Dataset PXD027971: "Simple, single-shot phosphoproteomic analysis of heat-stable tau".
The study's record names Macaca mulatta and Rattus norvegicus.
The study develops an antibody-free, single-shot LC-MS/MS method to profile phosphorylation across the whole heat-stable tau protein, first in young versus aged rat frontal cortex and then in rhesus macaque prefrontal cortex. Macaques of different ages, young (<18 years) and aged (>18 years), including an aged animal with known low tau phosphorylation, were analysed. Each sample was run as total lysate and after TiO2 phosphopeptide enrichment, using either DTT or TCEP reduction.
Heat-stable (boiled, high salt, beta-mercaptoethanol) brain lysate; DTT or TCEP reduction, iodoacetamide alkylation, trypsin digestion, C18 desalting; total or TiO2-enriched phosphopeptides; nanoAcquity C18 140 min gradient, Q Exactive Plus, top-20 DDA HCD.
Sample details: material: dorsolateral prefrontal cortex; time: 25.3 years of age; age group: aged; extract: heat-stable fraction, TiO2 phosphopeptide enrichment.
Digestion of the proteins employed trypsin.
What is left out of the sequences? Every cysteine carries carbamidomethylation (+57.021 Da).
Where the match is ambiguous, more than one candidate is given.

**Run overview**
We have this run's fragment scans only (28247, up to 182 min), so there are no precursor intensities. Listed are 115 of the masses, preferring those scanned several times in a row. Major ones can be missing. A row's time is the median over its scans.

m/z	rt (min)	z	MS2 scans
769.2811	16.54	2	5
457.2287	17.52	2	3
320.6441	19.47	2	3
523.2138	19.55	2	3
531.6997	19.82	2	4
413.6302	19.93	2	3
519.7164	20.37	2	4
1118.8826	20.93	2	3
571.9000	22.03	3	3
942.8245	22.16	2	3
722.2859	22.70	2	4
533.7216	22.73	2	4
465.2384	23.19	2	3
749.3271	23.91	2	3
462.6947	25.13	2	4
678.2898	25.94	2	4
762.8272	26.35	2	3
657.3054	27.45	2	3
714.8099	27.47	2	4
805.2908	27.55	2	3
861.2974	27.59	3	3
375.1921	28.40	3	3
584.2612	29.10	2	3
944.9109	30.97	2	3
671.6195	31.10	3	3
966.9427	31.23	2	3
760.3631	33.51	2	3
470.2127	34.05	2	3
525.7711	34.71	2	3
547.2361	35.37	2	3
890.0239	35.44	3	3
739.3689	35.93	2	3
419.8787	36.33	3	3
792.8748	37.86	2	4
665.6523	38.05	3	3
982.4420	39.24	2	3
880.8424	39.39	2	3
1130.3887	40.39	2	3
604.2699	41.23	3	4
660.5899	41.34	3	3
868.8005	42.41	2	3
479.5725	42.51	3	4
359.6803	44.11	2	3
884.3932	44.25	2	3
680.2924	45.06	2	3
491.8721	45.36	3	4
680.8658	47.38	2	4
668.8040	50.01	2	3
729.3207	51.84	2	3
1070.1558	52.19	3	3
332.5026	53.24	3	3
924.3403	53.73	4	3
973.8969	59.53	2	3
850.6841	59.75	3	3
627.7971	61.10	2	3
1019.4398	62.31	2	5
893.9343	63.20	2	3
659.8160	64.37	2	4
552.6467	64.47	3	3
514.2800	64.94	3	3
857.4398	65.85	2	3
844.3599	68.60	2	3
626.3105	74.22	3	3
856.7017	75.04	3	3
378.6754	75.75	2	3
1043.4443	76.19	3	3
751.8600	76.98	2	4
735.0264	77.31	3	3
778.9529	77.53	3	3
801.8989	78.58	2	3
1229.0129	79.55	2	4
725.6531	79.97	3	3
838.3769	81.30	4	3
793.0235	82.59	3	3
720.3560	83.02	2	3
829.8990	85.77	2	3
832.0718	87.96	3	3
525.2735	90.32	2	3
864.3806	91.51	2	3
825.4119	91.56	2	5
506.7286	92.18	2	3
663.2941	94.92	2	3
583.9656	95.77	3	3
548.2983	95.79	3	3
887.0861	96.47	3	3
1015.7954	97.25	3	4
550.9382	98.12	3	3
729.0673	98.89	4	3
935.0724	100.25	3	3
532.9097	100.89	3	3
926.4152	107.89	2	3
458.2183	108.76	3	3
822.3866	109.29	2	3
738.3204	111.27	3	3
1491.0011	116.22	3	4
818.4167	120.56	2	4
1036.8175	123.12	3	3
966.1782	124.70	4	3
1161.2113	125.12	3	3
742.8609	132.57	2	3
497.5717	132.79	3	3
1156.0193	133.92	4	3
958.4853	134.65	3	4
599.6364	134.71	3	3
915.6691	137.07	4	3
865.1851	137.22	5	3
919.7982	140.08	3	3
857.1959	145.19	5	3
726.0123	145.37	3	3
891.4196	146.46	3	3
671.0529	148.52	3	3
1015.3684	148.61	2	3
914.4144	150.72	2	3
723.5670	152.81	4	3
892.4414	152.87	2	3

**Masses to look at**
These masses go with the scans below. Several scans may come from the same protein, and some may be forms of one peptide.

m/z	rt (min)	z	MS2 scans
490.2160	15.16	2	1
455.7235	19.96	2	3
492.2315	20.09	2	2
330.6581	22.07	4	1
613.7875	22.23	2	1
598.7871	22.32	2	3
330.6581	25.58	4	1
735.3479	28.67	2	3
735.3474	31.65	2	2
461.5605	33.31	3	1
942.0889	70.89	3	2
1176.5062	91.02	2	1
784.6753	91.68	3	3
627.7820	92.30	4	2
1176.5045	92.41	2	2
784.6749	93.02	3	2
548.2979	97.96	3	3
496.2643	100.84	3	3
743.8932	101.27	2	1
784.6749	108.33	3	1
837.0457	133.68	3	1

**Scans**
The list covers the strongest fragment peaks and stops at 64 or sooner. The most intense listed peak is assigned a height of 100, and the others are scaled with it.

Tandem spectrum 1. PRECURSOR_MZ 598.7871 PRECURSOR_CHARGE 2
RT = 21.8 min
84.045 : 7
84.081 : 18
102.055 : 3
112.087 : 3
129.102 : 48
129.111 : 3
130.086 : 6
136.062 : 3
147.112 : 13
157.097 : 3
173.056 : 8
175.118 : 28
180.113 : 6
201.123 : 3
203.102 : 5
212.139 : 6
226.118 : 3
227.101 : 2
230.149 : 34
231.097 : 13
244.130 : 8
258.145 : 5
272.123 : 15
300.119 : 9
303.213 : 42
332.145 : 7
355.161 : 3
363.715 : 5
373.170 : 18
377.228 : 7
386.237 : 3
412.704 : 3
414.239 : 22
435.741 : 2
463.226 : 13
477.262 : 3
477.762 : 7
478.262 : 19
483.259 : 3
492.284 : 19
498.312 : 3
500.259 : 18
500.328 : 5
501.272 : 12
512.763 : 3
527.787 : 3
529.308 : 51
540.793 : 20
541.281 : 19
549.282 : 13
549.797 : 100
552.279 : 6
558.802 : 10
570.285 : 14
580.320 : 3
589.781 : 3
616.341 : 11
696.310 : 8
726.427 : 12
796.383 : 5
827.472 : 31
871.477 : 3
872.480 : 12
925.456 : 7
Ion assignments: y1+ +R (175.12); y2+ +K (303.21); y4+ +PE (529.31); y5+ +S[+79.9663] (696.31); y6++ +K (412.70); y7+ +T (925.46); y7++ (463.23); y8++ +V (512.76); y9++ +G (541.28); b2+ +DG (173.06); b3+ +V (272.12); b4+ +T (373.17); b5+ +K (501.27); y3-H2O+ (414.24); y6-H3PO4+ (726.43); y6-H3PO4++ (363.72); y7-H3PO4+ (827.47); y9-H3PO4++ (492.28); b4-H2O+ (355.16); b5-H2O+ (483.26); b6-H3PO4+ (570.29); b8-H3PO4+ (796.38); a3+ (244.13); p-H3PO4++ (549.80); p-H2O++ (589.78); int. GV-CO (129.10); int. GV (157.10); int. VT (201.12); int. TK-H2O (212.14); int. PE (227.10); int. TK (230.15); int. EK (258.15); int. GVTK (386.24); imm E-H2O (84.05); imm K-NH3 (84.08); imm E (102.06); imm R-NH3 (112.09)
Assignment: DGVTKS[+79.9663]PEKR
Estimated confidence: high
Lower-ranked matches: n/a
Protein: Microtubule-associated protein (EGK_04746, G7N8T0)

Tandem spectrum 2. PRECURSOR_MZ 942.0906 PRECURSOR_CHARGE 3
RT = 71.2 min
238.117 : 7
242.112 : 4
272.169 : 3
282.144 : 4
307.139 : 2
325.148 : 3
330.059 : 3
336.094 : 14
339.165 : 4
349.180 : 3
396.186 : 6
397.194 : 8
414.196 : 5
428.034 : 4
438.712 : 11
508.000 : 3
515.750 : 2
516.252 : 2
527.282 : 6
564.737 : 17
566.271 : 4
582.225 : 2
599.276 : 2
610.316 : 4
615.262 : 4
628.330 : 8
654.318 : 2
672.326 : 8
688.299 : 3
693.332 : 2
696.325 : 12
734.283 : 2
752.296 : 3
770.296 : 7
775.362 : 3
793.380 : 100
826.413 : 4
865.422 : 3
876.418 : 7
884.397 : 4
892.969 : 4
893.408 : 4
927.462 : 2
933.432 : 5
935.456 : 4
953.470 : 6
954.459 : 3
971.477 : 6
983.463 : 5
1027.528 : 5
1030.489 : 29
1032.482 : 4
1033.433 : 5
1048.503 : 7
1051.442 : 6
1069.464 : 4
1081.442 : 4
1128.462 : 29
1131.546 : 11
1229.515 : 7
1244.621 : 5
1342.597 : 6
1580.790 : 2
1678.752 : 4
Ion assignments: y3+ +SSR (349.18); y5+ +SY (599.28); y6+ +P (696.33); y7+ +P (793.38); y7++ (397.19); y10+ +PGT[+79.9663] (1128.46); y10++ (564.74); y11+ +T (1229.52); y11++ (615.26); y12+ +I (1342.60); b6+ (582.23); y7-H2O+ (775.36); y8-H3PO4+ (876.42); y8-H3PO4++ (438.71); y9-H3PO4+ (933.43); y10-H3PO4+ (1030.49); y10-H3PO4++ (515.75); y11-H3PO4+ (1131.55); y11-H3PO4++ (566.27); y12-H3PO4+ (1244.62); b8-H3PO4+ (672.33); b8-H2O+ (752.30); b11-H3PO4+ (971.48); b11-H2O+ (1051.44); b18-H2O+ (1678.75); int. PGS (242.11); int. PPS (282.14); int. PGT[+79.9663] (336.09); int. PGSTA (414.20); int. PGSTAI (527.28); y10-H3PO4++ isotope (516.25)
Assignment: AGKS[+79.9663]GTSTPTTPGSTAITPGT[+79.9663]PPSYSSR
Estimated confidence: low
Lower-ranked matches: AGKSGT[+79.9663]STPTTPGSTAITPGT[+79.9663]PPSYSSR (very low); AGKSGTST[+79.9663]PTTPGSTAITPGT[+79.9663]PPSYSSR (very low)
The doubt is over which residue is modified.
Protein: Microtubule-associated protein (EGK_04746, G7N8T0)

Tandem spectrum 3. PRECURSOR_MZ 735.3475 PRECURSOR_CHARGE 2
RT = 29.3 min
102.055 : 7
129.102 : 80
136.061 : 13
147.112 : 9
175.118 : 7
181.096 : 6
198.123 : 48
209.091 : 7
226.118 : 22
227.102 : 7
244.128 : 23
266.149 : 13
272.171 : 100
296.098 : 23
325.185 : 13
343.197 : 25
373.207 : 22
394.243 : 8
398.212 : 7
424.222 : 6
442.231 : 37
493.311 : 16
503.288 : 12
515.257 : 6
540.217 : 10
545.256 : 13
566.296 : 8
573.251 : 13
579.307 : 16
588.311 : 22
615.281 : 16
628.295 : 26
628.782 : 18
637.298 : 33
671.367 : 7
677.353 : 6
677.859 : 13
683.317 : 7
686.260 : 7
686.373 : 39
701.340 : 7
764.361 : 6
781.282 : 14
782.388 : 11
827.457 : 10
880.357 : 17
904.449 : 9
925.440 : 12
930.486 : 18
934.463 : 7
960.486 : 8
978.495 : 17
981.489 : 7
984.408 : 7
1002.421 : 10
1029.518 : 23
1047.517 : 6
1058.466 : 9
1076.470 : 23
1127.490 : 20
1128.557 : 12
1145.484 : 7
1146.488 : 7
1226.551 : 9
Ion assignments: y1+ +K (147.11); y3+ +PE (373.21); y8+ (925.44); y10+ +SD (1127.49); y11+ +V (1226.55); b2+ +DK (244.13); b3+ +V (343.20); b5+ +SD (545.26); b7+ +GV (701.34); b9+ +TK (930.49); y1-H2O+ (129.10); y4-H3PO4+ (442.23); y6-H3PO4+ (671.37); y8-H3PO4+ (827.46); y10-H3PO4+ (1029.52); y10-H3PO4++ (515.26); b2-H2O+ (226.12); b2-NH3+ (227.10); b3-H2O+ (325.19); imm E (102.06)
Assignment: DKVSDGVTKS[+79.9663]PEK
Estimated confidence: high
Lower-ranked matches: n/a
Protein: Microtubule-associated protein (EGK_04746, G7N8T0)

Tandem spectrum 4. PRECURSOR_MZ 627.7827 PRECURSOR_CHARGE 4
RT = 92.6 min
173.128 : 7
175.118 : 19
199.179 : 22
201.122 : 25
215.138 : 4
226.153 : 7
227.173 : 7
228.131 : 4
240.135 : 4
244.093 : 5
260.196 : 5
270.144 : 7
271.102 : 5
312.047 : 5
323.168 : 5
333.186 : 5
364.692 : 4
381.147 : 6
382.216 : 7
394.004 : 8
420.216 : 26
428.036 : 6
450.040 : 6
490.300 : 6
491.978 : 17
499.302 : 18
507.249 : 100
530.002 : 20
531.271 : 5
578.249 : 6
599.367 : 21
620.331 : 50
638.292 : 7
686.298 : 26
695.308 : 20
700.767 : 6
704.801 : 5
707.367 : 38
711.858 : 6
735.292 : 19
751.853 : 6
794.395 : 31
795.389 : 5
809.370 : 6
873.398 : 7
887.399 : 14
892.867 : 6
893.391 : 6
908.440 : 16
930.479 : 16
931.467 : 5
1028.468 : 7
Ion assignments: y1+ +R (175.12); y3+ +SA (333.19); y4+ +S (420.22); y5+ +S (507.25); y6+ +L (620.33); y7+ +S (707.37); y8+ +S (794.40); y9+ +N (908.44); b7++ (364.69); b4-H2O+ (382.22); b11-H3PO4++ (578.25); b13-H3PO4++ (695.31); b13-H2O++ (735.29); b14-H3PO4++ (751.85); b16-NH3++ (892.87); int. SL-CO (173.13); int. SL (201.12); int. LN (228.13); int. EN (244.09)
Assignment: RGVSGDRDENS[+79.9663]FSLNSSLSSSAR
Estimated confidence: low
Lower-ranked matches: RGVS[+79.9663]GDRDENSFSLNSSLSSSAR (very low); RGVSGDRDENSFS[+79.9663]LNSSLSSSAR (very low)
The doubt is over which residue is modified.
Protein: Microtubule-associated protein (EGK_04746, G7N8T0)

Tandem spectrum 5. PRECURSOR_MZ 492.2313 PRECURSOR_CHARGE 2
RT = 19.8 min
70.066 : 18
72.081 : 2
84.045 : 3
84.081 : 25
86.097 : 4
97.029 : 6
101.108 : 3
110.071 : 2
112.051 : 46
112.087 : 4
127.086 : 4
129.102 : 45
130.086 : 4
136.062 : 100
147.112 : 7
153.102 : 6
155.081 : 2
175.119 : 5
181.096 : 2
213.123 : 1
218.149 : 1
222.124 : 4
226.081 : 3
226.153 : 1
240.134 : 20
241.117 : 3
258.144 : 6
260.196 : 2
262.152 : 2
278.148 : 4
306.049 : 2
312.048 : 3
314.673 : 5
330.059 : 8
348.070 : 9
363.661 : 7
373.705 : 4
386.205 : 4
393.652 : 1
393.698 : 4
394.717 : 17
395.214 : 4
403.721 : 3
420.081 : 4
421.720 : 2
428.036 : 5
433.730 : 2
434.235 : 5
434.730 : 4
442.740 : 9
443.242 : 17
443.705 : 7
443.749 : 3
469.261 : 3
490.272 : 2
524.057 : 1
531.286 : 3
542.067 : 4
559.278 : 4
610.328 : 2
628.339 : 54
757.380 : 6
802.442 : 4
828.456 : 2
Ion assignments: y1+ +R (175.12); y2+ +S (262.15); y6++ (363.66); b2+ +KE (258.14); y5-H3PO4+ (531.29); y6-H3PO4+ (628.34); y6-H3PO4++ (314.67); y7-H3PO4+ (757.38); b2-H2O+ (240.13); b2-NH3+ (241.12); a1+ (101.11); p-H3PO4++ (443.24); imm P (70.07); imm V (72.08); imm E-H2O (84.05); imm K-NH3 (84.08); imm R-NH3 (112.09)
Assignment: KEPS[+79.9663]TVSR
Estimated confidence: medium
Lower-ranked matches: KEPST[+79.9663]VSR (very low)
The doubt is over which residue is modified.
Protein: Microtubule-associated protein (EGK_04746, G7N8T0)

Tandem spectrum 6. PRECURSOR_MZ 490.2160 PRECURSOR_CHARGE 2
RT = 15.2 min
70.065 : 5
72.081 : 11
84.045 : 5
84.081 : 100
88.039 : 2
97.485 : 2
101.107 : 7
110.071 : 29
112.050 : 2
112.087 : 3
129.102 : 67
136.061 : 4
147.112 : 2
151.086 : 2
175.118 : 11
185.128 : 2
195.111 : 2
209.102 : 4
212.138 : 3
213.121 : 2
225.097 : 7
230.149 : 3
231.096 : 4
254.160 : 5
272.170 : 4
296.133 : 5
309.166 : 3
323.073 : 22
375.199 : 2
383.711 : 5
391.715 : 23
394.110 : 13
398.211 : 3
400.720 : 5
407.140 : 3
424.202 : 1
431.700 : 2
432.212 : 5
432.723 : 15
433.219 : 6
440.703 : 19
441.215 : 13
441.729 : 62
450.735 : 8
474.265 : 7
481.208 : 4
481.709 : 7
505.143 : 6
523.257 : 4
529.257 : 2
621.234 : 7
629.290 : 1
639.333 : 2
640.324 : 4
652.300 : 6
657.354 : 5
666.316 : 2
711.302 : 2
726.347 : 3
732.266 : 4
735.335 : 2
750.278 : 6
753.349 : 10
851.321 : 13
Ion assignments: y2+ +HS[+79.9663] (323.07); y3+ +A (394.11); y5+ +VQ (621.23); y6+ +E (750.28); y7+ +T (851.32); b2+ +KT (230.15); b6+ (657.35); y1-H3PO4+ (88.04); y2-H3PO4+ (225.10); y3-H3PO4+ (296.13); y4-NH3+ (505.14); y5-H3PO4+ (523.26); y6-H3PO4+ (652.30); y6-H2O+ (732.27); y7-H3PO4+ (753.35); b2-H2O+ (212.14); b2-NH3+ (213.12); b6-NH3+ (640.32); a1+ (101.11); p-H2O++ (481.21); imm V (72.08); imm E-H2O (84.05); imm K-NH3 (84.08); imm H (110.07)
Assignment: KTEVQAHS[+79.9663]
Estimated confidence: high
Lower-ranked matches: n/a
Protein: Microtubule-associated protein (EGK_04746, G7N8T0)

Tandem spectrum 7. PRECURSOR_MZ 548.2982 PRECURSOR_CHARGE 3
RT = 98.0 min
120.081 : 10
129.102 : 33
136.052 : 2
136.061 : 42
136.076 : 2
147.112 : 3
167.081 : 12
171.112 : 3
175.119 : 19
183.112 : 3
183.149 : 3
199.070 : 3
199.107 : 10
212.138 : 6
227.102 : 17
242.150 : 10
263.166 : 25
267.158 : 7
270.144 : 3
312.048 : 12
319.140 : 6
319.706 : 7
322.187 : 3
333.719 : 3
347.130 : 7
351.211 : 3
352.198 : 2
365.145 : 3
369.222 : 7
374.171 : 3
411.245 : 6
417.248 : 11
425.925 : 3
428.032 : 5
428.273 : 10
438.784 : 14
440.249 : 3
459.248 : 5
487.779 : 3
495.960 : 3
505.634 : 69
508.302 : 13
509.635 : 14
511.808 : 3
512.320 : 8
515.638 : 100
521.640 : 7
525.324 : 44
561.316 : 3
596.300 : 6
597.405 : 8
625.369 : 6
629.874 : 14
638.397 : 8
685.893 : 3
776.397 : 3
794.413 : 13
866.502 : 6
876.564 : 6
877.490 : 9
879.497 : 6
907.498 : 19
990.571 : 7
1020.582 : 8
Ion assignments: y1+ +R (175.12); y3+ +PR (428.27); y4+ +P (525.32); y4++ (263.17); y5++ +L (319.71); y9++ (511.81); y11+++ +PR (425.93); y3-NH3+ (411.25); y4-NH3+ (508.30); y11-NH3++ (629.87); b3-H3PO4+ (270.14); b8-H3PO4+ (794.41); b9-H3PO4+ (907.50); b10-H3PO4+ (1020.58); b13-H3PO4++ (685.89); p-H3PO4+++ (515.64); int. PRP (351.21)
Assignment: S[+79.9663]SLPRPSSILPPRR
Estimated confidence: medium
Lower-ranked matches: SS[+79.9663]LPRPSSILPPRR (very low)
The doubt is over which residue is modified.
Protein: Microtubule-associated protein (EGK_04746, G7N8T0)

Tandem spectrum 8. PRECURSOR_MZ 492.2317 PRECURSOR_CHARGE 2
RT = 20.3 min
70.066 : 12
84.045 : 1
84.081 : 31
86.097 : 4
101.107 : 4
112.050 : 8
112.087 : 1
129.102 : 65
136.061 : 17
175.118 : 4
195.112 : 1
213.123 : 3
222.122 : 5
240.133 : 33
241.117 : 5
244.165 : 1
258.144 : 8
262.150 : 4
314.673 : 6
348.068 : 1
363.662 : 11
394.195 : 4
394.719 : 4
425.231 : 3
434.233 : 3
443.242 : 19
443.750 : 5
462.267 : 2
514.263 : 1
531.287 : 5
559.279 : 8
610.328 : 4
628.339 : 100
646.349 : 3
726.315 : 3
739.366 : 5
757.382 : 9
Ion assignments: y1+ +R (175.12); y2+ +S (262.15); y4+ +TV (462.27); y6+ +PS[+79.9663] (726.32); y6++ (363.66); b2+ +KE (258.14); y5-H3PO4+ (531.29); y6-H3PO4+ (628.34); y6-H3PO4++ (314.67); y7-H3PO4+ (757.38); b2-H2O+ (240.13); b2-NH3+ (241.12); a1+ (101.11); p-H3PO4++ (443.24); imm P (70.07); imm E-H2O (84.05); imm K-NH3 (84.08); imm R-NH3 (112.09)
Assignment: KEPS[+79.9663]TVSR
Estimated confidence: fairly high
Lower-ranked matches: n/a
Protein: Microtubule-associated protein (EGK_04746, G7N8T0)

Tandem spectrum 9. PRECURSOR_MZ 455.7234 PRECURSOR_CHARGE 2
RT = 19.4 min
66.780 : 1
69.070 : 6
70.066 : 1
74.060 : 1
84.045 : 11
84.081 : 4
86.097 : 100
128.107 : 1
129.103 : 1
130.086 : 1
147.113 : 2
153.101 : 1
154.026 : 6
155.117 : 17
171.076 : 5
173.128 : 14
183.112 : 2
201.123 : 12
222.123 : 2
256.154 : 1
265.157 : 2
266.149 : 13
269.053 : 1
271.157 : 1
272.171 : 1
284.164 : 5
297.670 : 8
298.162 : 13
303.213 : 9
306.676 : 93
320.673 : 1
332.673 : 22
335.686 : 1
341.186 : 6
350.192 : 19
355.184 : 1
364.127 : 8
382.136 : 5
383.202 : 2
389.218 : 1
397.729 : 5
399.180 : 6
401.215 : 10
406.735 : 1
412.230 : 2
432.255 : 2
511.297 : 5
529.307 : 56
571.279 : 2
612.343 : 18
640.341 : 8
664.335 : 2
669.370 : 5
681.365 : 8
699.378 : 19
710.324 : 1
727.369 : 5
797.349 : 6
Ion assignments: y1+ +K (147.11); y2+ +R (303.21); y3+ +E (432.26); y4+ +P (529.31); y4++ (265.16); y5+ +T[+79.9663] (710.32); y6+ +S (797.35); y6++ (399.18); b2+ +IS (201.12); b3+ +T[+79.9663] (382.14); y1-H2O+ (129.10); y1-NH3+ (130.09); y4-H2O+ (511.30); y4-H2O++ (256.15); y5-H3PO4+ (612.34); y5-H3PO4++ (306.68); y6-H3PO4+ (699.38); y6-H3PO4++ (350.19); b2-H2O+ (183.11); b3-H2O+ (364.13); a2+ (173.13); p-H3PO4++ (406.74); int. ST[+79.9663] (269.05); int. PER (383.20); imm P (70.07); imm E-H2O (84.05); imm K-NH3 (84.08); imm L/I (86.10)
Assignment: IST[+79.9663]PERK
Estimated confidence: high
Lower-ranked matches: n/a
Protein: Microtubule-associated protein (EGK_04746, G7N8T0)

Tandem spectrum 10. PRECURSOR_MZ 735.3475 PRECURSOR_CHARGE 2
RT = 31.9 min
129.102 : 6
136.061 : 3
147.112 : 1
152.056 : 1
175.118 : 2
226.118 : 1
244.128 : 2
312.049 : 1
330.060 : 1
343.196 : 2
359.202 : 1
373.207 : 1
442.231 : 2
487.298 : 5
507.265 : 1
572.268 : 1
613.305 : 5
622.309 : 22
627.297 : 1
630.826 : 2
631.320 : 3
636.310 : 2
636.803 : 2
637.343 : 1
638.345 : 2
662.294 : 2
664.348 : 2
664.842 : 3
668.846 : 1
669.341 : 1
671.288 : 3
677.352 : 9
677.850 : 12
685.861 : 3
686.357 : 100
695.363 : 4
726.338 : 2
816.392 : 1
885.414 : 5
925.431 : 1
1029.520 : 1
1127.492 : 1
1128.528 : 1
Same precursor as scan 3, but 3 min later. Shared peaks include scan 3's b2+, b3+, y1+, y3+, y8+ and y10+.
Ion assignments: y1+ +K (147.11); y3+ +PE (373.21); y8+ (925.43); y10+ +SD (1127.49); b2+ +DK (244.13); b3+ +V (343.20); b12++ (662.29); y1-H2O+ (129.10); y4-H3PO4+ (442.23); y10-H3PO4+ (1029.52); b2-H2O+ (226.12); b12-H3PO4++ (613.31); p-H3PO4++ (686.36); p-H2O++ (726.34)
Assignment: DKVSDGVTKS[+79.9663]PEK
Estimated confidence: fairly high
Lower-ranked matches: n/a
Protein: Microtubule-associated protein (EGK_04746, G7N8T0)

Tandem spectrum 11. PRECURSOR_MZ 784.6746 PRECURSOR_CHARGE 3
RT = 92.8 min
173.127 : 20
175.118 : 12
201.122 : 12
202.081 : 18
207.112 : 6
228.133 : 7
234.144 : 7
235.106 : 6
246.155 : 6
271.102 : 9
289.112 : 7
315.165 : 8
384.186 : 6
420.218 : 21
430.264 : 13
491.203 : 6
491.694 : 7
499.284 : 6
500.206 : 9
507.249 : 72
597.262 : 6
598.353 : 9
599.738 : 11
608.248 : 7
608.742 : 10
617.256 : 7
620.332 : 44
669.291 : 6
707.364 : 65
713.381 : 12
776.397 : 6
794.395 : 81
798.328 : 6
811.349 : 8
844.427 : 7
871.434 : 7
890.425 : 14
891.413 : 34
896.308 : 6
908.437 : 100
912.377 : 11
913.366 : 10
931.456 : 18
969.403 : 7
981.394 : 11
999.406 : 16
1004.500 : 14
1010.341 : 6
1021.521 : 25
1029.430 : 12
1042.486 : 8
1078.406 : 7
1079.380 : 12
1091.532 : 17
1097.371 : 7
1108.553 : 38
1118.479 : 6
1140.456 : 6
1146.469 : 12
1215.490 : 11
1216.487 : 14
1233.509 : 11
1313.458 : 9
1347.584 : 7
Ion assignments: y1+ +R (175.12); y2+ +A (246.16); y4+ +SS (420.22); y5+ +S (507.25); y6+ +L (620.33); y7+ +S (707.36); y8+ +S (794.40); y9+ +N (908.44); y10+ +L (1021.52); y11+ +S (1108.55); b8+ (896.31); y9-H2O+ (890.43); y9-NH3+ (891.41); y10-NH3+ (1004.50); y11-NH3+ (1091.53); b7-H3PO4+ (669.29); b8-H3PO4+ (798.33); b9-H3PO4+ (912.38); b10-H3PO4+ (999.41); b10-H2O+ (1079.38); b10-H3PO4++ (500.21); b11-H3PO4+ (1146.47); b12-H3PO4+ (1233.51); b12-H3PO4++ (617.26); int. SL-CO (173.13); int. SL (201.12); int. NS (202.08); int. SF-CO (207.11); int. LN (228.13); int. SF (235.11); int. NSS-H2O (271.10); int. NSS (289.11); int. SLN (315.17)
Assignment: GVS[+79.9663]GDRDENSFSLNSSLSSSAR
Estimated confidence: high
Lower-ranked matches: n/a
Protein: Microtubule-associated protein (EGK_04746, G7N8T0)

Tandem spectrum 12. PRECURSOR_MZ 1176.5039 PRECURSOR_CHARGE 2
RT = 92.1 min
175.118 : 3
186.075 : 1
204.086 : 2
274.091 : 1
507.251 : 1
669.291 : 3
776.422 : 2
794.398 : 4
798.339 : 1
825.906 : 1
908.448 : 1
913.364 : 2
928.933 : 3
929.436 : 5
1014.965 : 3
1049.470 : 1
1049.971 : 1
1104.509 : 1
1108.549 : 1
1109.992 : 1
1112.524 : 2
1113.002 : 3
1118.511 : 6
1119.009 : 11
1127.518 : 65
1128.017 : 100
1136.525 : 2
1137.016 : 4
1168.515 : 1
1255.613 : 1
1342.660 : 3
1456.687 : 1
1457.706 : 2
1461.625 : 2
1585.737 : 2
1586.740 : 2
The same neutral mass as scan 11, in a different charge state. Shared peaks include scan 11's y1+, y5+, y8+, y9+ and y11+.
Ion assignments: y1+ +R (175.12); y5+ (507.25); y8+ +SSL (794.40); y9+ +N (908.45); y11+ +SL (1108.55); y12+ +F (1255.61); y13+ +S (1342.66); y14+ +N (1456.69); y15+ +E (1585.74); y17++ +RD (928.93); y19++ +GD (1014.97); y20-H3PO4++ (1049.47); b7-H3PO4+ (669.29); b8-H3PO4+ (798.34); p-H3PO4++ (1127.52); y17++ isotope (929.44); y20-H3PO4++ isotope (1049.97); p-H3PO4++ isotope (1128.02); y15+ isotope (1586.74)
Assignment: GVS[+79.9663]GDRDENSFSLNSSLSSSAR
Estimated confidence: high
Lower-ranked matches: n/a
Protein: Microtubule-associated protein (EGK_04746, G7N8T0)

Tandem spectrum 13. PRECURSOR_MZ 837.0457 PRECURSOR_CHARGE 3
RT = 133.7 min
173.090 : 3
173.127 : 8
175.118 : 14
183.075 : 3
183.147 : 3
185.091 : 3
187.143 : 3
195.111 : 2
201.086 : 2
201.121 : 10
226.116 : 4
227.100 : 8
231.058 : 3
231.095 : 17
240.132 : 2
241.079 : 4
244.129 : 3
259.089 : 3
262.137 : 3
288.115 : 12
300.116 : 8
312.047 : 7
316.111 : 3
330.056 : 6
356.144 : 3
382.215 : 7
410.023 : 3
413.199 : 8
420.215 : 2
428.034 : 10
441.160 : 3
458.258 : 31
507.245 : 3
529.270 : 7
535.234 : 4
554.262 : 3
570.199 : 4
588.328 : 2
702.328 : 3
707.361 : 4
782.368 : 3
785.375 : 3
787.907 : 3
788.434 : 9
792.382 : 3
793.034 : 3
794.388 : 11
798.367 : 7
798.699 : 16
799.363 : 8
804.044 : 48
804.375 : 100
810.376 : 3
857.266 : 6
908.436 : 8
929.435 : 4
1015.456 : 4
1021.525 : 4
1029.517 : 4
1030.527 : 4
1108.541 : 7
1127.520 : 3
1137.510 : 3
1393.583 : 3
Ion assignments: y1+ +R (175.12); y4+ +SSA (420.22); y5+ +S (507.25); y7+ +SL (707.36); y8+ +S (794.39); y9+ +N (908.44); y10+ +L (1021.53); y11+ +S (1108.54); y22-H3PO4++ (1127.52); b4-H3PO4+ (382.22); b6-H3PO4+ (554.26); b8-H3PO4++ (413.20); p-H3PO4+++ (804.04); p-H3PO4+++ isotope (804.38)
Assignment: RGVS[+79.9663]GDRDENSFSLNSSLSSSAR as its M+1 isotope
Estimated confidence: fairly high
Lower-ranked matches: n/a
Protein: Microtubule-associated protein (EGK_04746, G7N8T0)

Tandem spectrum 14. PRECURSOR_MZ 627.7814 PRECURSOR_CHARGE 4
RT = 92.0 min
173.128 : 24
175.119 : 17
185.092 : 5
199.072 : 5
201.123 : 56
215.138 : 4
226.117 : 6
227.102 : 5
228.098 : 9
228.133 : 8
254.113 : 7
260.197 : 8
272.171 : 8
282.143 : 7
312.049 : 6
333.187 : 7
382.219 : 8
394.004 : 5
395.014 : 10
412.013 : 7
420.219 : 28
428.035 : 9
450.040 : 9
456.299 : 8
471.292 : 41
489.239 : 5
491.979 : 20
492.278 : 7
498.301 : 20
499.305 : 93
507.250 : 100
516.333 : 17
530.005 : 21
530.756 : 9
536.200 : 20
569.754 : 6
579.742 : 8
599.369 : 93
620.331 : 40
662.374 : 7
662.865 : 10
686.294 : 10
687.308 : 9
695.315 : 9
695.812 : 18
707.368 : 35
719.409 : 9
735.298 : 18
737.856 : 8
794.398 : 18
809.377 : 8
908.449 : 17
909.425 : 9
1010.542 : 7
Ion assignments: y1+ +R (175.12); y3+ +SA (333.19); y4+ +S (420.22); y5+ +S (507.25); y6+ +L (620.33); y7+ +S (707.37); y8+ +S (794.40); y9+ +N (908.45); y5-H2O+ (489.24); b4-H2O+ (382.22); b13-H3PO4++ (695.32); b13-H2O++ (735.30)
Assignment: RGVSGDRDENS[+79.9663]FSLNSSLSSSAR
Estimated confidence: very low
Lower-ranked matches: RGVS[+79.9663]GDRDENSFSLNSSLSSSAR (very low); RGVSGDRDENSFS[+79.9663]LNSSLSSSAR (very low)
The doubt is over which residue is modified.
Protein: Microtubule-associated protein (EGK_04746, G7N8T0)

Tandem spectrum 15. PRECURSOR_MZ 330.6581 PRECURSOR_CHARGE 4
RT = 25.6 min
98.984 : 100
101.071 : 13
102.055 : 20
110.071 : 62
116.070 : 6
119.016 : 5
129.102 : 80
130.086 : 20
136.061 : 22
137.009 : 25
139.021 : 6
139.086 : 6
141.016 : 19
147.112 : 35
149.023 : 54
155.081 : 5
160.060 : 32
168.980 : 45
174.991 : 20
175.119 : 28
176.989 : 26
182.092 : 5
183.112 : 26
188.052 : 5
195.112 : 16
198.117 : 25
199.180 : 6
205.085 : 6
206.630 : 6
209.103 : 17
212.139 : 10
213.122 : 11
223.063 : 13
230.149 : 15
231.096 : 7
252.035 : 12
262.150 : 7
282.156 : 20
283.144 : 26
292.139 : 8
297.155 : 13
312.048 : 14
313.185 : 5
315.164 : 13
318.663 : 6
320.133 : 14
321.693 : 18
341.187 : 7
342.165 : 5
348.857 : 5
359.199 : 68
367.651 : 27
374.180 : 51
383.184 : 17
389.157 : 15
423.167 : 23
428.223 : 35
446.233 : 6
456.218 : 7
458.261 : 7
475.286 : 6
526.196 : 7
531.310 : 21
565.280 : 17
Ion assignments: y1+ +R (175.12); y2+ +S (262.15); y4+ +S[+79.9663]P (526.20); y6++ +AH (367.65); b2+ +KT (230.15); b4+ +EV (458.26); y4-H3PO4+ (428.22); y5-H3PO4+ (565.28); y5-H3PO4++ (283.14); y6-H3PO4++ (318.66); y7-NH3++ (423.17); b2-H2O+ (212.14); b2-NH3+ (213.12); b3-NH3+ (342.17); imm Q (101.07); imm E (102.06); imm H (110.07)
Assignment: KTEVQAHS[+79.9663]PSR
Estimated confidence: fairly high
Lower-ranked matches: n/a
Protein: Microtubule-associated protein (EGK_04746, G7N8T0)

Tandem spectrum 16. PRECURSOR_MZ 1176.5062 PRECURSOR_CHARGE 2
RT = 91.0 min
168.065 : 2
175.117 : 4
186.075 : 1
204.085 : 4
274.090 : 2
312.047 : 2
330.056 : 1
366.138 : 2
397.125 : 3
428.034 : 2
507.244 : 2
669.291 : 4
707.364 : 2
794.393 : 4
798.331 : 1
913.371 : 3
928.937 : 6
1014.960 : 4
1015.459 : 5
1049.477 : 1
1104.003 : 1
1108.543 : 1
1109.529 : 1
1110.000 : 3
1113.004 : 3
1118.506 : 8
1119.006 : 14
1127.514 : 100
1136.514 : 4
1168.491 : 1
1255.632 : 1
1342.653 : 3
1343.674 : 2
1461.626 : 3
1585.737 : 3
Same neutral mass as scan 11, at another charge, but 2 min earlier. Recurring here: scan 11's y1+, y5+, y7+, y8+ and y11+.
Ion assignments: y1+ +R (175.12); y5+ (507.24); y7+ +SL (707.36); y8+ +S (794.39); y11+ +SLN (1108.54); y12+ +F (1255.63); y13+ +S (1342.65); y15+ +EN (1585.74); y17++ +RD (928.94); y19++ +GD (1014.96); y20-H3PO4++ (1049.48); b7-H3PO4+ (669.29); b8-H3PO4+ (798.33); p-H3PO4++ (1127.51); y19++ isotope (1015.46)
Assignment: GVS[+79.9663]GDRDENSFSLNSSLSSSAR
Estimated confidence: high
Lower-ranked matches: n/a
Protein: Microtubule-associated protein (EGK_04746, G7N8T0)

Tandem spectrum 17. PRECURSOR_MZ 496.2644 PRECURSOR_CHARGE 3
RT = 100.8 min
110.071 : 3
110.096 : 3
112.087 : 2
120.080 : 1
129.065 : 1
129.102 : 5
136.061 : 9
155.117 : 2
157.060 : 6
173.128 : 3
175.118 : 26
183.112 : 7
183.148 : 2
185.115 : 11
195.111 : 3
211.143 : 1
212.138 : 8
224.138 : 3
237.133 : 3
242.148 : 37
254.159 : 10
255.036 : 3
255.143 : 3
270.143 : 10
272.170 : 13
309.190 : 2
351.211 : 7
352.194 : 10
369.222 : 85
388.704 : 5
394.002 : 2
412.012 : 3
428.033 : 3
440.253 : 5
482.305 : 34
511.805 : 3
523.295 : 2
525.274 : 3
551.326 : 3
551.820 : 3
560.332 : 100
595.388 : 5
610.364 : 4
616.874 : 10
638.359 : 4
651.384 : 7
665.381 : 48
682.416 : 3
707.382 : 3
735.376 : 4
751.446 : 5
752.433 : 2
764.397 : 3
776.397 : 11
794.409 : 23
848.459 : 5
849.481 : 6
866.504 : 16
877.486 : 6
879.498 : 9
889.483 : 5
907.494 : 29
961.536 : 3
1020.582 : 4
Ion assignments: y1+ +R (175.12); y2+ +P (272.17); y3+ +P (369.22); y3++ (185.12); y4+ +L (482.31); y5+ +I (595.39); y6+ +S (682.42); y8+ +PS (866.50); y9++ +R (511.81); y10++ +P (560.33); y11++ +L (616.87); b2+ +SS[+79.9663] (255.04); y2-H2O+ (254.16); y2-NH3+ (255.14); y3-H2O+ (351.21); y3-NH3+ (352.19); y7-H2O+ (751.45); y8-NH3+ (849.48); y10-H2O++ (551.33); y10-NH3++ (551.82); y12-H3PO4++ (651.38); b2-H3PO4+ (157.06); b3-H3PO4+ (270.14); b5-H3PO4+ (523.30); b7-H3PO4+ (707.38); b8-H3PO4+ (794.41); b9-H3PO4+ (907.49); b10-H3PO4+ (1020.58); int. LP-CO (183.15); int. PP (195.11); int. LP (211.14); int. PRPSS (525.27); int. PRPSSI (638.36); imm R-NH3 (112.09)
Assignment: SS[+79.9663]LPRPSSILPPR
Estimated confidence: fairly high
Lower-ranked matches: S[+79.9663]SLPRPSSILPPR (very low)
The doubt is over which residue is modified.
Protein: Microtubule-associated protein (EGK_04746, G7N8T0)

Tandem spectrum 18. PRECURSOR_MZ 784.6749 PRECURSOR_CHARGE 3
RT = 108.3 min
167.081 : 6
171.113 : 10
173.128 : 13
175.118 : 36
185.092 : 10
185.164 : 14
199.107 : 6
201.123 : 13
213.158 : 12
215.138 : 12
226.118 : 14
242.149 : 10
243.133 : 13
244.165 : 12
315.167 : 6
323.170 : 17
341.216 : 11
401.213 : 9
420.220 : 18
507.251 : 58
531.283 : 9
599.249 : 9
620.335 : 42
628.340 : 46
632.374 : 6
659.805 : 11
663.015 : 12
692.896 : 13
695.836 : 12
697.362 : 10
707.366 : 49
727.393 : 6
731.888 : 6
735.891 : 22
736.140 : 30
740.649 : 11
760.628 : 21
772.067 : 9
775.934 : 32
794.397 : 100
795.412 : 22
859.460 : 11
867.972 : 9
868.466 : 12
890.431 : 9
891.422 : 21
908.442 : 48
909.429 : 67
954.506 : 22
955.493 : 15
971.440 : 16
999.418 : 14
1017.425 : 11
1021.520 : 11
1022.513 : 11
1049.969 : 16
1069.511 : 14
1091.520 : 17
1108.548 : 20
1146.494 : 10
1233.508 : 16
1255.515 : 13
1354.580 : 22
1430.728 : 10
Same precursor as scan 11, but 16 min later. Shared peaks include scan 11's y4+, y5+, y6+, y7+, y8+, y9+, y10+ and y11+.
Ion assignments: y1+ +R (175.12); y4+ +SSA (420.22); y5+ +S (507.25); y6+ +L (620.34); y7+ +S (707.37); y8+ +S (794.40); y9+ +N (908.44); y10+ +L (1021.52); y11+ +S (1108.55); y9-H2O+ (890.43); y9-NH3+ (891.42); y11-NH3+ (1091.52); b3-H3PO4+ (226.12); b10-H3PO4+ (999.42); b12-H3PO4+ (1233.51); int. SL-CO (173.13); int. SL (201.12); int. SLN (315.17)
Assignment: GVS[+79.9663]GDRDENSFSLNSSLSSSAR
Estimated confidence: medium
Lower-ranked matches: GVSGDRDENS[+79.9663]FSLNSSLSSSAR (very low)
The doubt is over which residue is modified.
Protein: Microtubule-associated protein (EGK_04746, G7N8T0)

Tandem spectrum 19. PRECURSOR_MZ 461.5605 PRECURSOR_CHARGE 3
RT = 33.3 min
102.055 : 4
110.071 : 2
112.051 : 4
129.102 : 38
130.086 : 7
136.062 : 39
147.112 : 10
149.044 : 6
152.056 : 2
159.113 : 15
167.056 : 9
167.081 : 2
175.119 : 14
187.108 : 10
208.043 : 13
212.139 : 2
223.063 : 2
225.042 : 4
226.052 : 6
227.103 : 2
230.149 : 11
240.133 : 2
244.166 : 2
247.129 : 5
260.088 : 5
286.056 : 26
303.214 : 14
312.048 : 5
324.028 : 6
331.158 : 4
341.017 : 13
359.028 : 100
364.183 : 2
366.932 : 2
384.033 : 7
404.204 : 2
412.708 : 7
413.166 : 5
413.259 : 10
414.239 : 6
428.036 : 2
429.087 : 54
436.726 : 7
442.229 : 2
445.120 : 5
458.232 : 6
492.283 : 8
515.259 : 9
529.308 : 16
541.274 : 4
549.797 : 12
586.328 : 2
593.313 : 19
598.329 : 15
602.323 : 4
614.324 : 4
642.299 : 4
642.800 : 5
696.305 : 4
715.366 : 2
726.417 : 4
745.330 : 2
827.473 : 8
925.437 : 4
Against scan 1, the neutral mass is about 186.10 Da heavier. Recurring here: that scan's y1+, y2+, y4+, y5+, y6++, y7+ and y9++.
Ion assignments: y1+ +R (175.12); y2+ +K (303.21); y4+ +PE (529.31); y5+ +S[+79.9663] (696.31); y6++ +K (412.71); y7+ +T (925.44); y9++ +GV (541.27); y11++ +SD (642.30); b2+ +VS (187.11); y3-H2O+ (414.24); y5-H3PO4+ (598.33); y6-H3PO4+ (726.42); y7-H3PO4+ (827.47); y9-H3PO4++ (492.28); y10-H3PO4++ (549.80); y11-H3PO4++ (593.31); a2+ (159.11); int. SDG (260.09); imm E (102.06); y11++ isotope (642.80)
Assignment: VSDGVTKS[+79.9663]PEKR
Estimated confidence: high
Lower-ranked matches: n/a
Protein: Microtubule-associated protein (EGK_04746, G7N8T0)

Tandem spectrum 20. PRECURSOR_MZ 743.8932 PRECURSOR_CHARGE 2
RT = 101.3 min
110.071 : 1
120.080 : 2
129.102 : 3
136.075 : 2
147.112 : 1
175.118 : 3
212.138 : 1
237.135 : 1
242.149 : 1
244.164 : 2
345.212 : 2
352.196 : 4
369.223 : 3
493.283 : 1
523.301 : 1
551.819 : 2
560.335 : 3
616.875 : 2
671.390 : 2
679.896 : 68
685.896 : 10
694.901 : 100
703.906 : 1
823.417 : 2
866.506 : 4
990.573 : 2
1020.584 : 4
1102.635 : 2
The same neutral mass as scan 17, in a different charge state and at about the same time. A modification may sit on another residue here, which would move the fragments between the two sites. Shared peaks include scan 17's y1+, y3+, y8+, y10++ and y11++.
Ion assignments: y1+ +R (175.12); y3+ +PP (369.22); y8+ (866.51); y10++ +PR (560.34); y11++ +L (616.88); y3-NH3+ (352.20); y10-NH3+ (1102.64); y10-NH3++ (551.82); b5-H3PO4+ (523.30); b10-H3PO4+ (1020.58); p-H3PO4++ (694.90)
Assignment: S[+79.9663]SLPRPSSILPPR
Estimated confidence: medium
Lower-ranked matches: SS[+79.9663]LPRPSSILPPR (very low)
The doubt is over which residue is modified.
Protein: Microtubule-associated protein (EGK_04746, G7N8T0)

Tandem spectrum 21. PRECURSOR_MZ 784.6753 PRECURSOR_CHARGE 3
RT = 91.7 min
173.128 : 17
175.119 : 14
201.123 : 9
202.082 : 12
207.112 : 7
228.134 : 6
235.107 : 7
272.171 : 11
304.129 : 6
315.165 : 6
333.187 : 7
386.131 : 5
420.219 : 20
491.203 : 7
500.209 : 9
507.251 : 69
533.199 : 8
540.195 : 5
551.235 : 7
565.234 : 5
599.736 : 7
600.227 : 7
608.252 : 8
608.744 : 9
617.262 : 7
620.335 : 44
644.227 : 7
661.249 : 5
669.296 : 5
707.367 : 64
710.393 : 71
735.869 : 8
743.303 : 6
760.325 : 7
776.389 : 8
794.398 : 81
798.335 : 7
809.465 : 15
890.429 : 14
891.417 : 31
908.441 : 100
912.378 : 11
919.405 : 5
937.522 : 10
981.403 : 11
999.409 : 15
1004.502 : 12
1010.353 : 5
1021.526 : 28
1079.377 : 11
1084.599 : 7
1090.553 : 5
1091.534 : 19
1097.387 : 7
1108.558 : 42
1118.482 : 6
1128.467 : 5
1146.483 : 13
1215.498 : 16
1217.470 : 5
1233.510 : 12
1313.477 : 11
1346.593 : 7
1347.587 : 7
Same precursor as scan 11. Shared peaks include scan 11's y4+, y5+, y6+, y7+, y8+, y9+, y10+ and y11+.
Ion assignments: y1+ +R (175.12); y3+ +SA (333.19); y4+ +S (420.22); y5+ +S (507.25); y6+ +L (620.34); y7+ +S (707.37); y8+ +S (794.40); y9+ +N (908.44); y10+ +L (1021.53); y11+ +S (1108.56); b9+ (1010.35); b10+ +S (1097.39); y8-H2O+ (776.39); y9-H2O+ (890.43); y9-NH3+ (891.42); y10-NH3+ (1004.50); y11-H2O+ (1090.55); y11-NH3+ (1091.53); b7-H3PO4+ (669.30); b8-H3PO4+ (798.34); b9-H3PO4+ (912.38); b10-H3PO4+ (999.41); b10-H2O+ (1079.38); b10-H3PO4++ (500.21); b10-H2O++ (540.20); b11-H3PO4+ (1146.48); b12-H3PO4+ (1233.51); b12-H2O+ (1313.48); b12-H3PO4++ (617.26); b13-H3PO4+ (1346.59); int. SL-CO (173.13); int. SL (201.12); int. NS (202.08); int. SF-CO (207.11); int. LN (228.13); int. SF (235.11); int. SLN (315.17); b13-H3PO4+ isotope (1347.59)
Assignment: GVS[+79.9663]GDRDENSFSLNSSLSSSAR
Estimated confidence: high
Lower-ranked matches: n/a
Protein: Microtubule-associated protein (EGK_04746, G7N8T0)

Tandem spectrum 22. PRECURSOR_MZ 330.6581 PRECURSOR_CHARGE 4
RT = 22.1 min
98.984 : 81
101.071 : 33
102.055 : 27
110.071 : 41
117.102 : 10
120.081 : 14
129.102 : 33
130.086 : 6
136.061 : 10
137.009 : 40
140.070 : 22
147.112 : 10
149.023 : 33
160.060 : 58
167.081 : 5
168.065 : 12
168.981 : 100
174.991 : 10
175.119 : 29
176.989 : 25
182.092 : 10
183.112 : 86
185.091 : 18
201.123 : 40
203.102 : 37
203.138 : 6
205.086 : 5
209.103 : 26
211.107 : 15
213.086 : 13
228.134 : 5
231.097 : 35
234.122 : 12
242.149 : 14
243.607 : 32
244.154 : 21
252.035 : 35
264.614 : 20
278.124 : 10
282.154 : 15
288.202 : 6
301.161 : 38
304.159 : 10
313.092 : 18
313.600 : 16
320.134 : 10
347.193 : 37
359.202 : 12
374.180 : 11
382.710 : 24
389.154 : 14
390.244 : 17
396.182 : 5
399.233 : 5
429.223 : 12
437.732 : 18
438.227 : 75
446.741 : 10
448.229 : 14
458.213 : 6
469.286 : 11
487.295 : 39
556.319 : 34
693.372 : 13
Ion assignments: y1+ +K (147.11); y3+ +SR (390.24); y4+ +P (487.30); y4++ (244.15); y6++ +HS[+79.9663] (396.18); b2+ +TE (231.10); y1-H2O+ (129.10); y1-NH3+ (130.09); y4-H2O+ (469.29); y5-H3PO4+ (556.32); y6-H3PO4+ (693.37); y6-H3PO4++ (347.19); y7-H3PO4++ (382.71); y8-H3PO4++ (446.74); b2-H2O+ (213.09); a2+ (203.10); imm Q (101.07); imm E (102.06); imm H (110.07)
Assignment: TEVQAHS[+79.9663]PSRK
Estimated confidence: high
Lower-ranked matches: n/a
Protein: Microtubule-associated protein (EGK_04746, G7N8T0)

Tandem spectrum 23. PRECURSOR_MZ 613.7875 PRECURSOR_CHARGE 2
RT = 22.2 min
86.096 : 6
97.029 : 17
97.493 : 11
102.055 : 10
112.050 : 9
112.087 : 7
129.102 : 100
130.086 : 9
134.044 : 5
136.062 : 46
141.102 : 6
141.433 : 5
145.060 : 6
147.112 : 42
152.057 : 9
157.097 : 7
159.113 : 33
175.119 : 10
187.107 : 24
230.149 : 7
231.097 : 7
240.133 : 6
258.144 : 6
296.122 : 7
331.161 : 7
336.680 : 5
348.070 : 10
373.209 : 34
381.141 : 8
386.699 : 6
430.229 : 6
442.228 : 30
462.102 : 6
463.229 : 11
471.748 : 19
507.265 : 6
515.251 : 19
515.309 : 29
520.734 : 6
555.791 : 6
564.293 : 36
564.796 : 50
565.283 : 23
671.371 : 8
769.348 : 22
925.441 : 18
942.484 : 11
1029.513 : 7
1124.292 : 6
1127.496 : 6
Compared with scan 19, the neutral mass is about 156.10 Da lighter. Recurring here: that scan's b2+. Moved by the same mass, divided by the ion's charge: that scan's y2+ to 147.11 (y1+ here), y4+ to 373.21 (y3+ here), y7+ to 769.35 (y6+ here), y9++ to 463.23 (y8++ here).
Ion assignments: y1+ +K (147.11); y3+ +PE (373.21); y6+ +TKS[+79.9663] (769.35); y8+ +GV (925.44); y8++ (463.23); y9++ +D (520.73); y10+ +S (1127.50); b2+ +VS (187.11); y1-H2O+ (129.10); y1-NH3+ (130.09); y2-H2O+ (258.14); y4-H3PO4+ (442.23); y6-H3PO4+ (671.37); y9-H3PO4+ (942.48); y9-H3PO4++ (471.75); y10-H3PO4+ (1029.51); a2+ (159.11); p-H3PO4++ (564.80); int. GV (157.10); int. TK (230.15); imm E (102.06)
Assignment: VSDGVTKS[+79.9663]PEK
Estimated confidence: fairly high
Lower-ranked matches: n/a
Protein: Microtubule-associated protein (EGK_04746, G7N8T0)

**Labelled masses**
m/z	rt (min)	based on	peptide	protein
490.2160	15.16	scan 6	KTEVQAHS[+79.9663]	Microtubule-associated protein (G7N8T0)
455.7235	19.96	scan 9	IST[+79.9663]PERK	Microtubule-associated protein (G7N8T0)
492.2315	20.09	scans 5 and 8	KEPS[+79.9663]TVSR	Microtubule-associated protein (G7N8T0)
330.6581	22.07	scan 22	TEVQAHS[+79.9663]PSRK	Microtubule-associated protein (G7N8T0)
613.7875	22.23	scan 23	VSDGVTKS[+79.9663]PEK	Microtubule-associated protein (G7N8T0)
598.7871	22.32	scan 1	DGVTKS[+79.9663]PEKR	Microtubule-associated protein (G7N8T0)
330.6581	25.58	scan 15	KTEVQAHS[+79.9663]PSR	Microtubule-associated protein (G7N8T0)
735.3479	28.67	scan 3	DKVSDGVTKS[+79.9663]PEK	Microtubule-associated protein (G7N8T0)
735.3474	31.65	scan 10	DKVSDGVTKS[+79.9663]PEK	Microtubule-associated protein (G7N8T0)
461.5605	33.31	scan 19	VSDGVTKS[+79.9663]PEKR	Microtubule-associated protein (G7N8T0)
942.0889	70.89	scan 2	AGKS[+79.9663]GTSTPTTPGSTAITPGT[+79.9663]PPSYSSR (site uncertain)	Microtubule-associated protein (G7N8T0)
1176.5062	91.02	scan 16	GVS[+79.9663]GDRDENSFSLNSSLSSSAR	Microtubule-associated protein (G7N8T0)
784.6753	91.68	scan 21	GVS[+79.9663]GDRDENSFSLNSSLSSSAR	Microtubule-associated protein (G7N8T0)
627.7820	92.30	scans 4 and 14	RGVSGDRDENS[+79.9663]FSLNSSLSSSAR (site uncertain)	Microtubule-associated protein (G7N8T0)
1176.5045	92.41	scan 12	GVS[+79.9663]GDRDENSFSLNSSLSSSAR	Microtubule-associated protein (G7N8T0)
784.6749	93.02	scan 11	GVS[+79.9663]GDRDENSFSLNSSLSSSAR	Microtubule-associated protein (G7N8T0)
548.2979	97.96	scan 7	S[+79.9663]SLPRPSSILPPRR (site uncertain)	Microtubule-associated protein (G7N8T0)
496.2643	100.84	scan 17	SS[+79.9663]LPRPSSILPPR (site uncertain)	Microtubule-associated protein (G7N8T0)
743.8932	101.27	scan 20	S[+79.9663]SLPRPSSILPPR (site uncertain)	Microtubule-associated protein (G7N8T0)
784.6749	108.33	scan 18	GVS[+79.9663]GDRDENSFSLNSSLSSSAR (site uncertain)	Microtubule-associated protein (G7N8T0)
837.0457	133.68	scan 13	RGVS[+79.9663]GDRDENSFSLNSSLSSSAR as its M+1 isotope	Microtubule-associated protein (G7N8T0)

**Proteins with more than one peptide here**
- Scans 1, 2, 3, 4, 5, 6, 7, 8, 9, 10, 11, 12, 13, 14, 15, 16, 17, 18, 19, 20, 21, 22 and 23: 14 peptides of Microtubule-associated protein (EGK_04746, G7N8T0). These scans cover residues 1438-1444, 1448-1455, 1473-1484, 1525-1574 and 1585-1612 of its 1827 residues.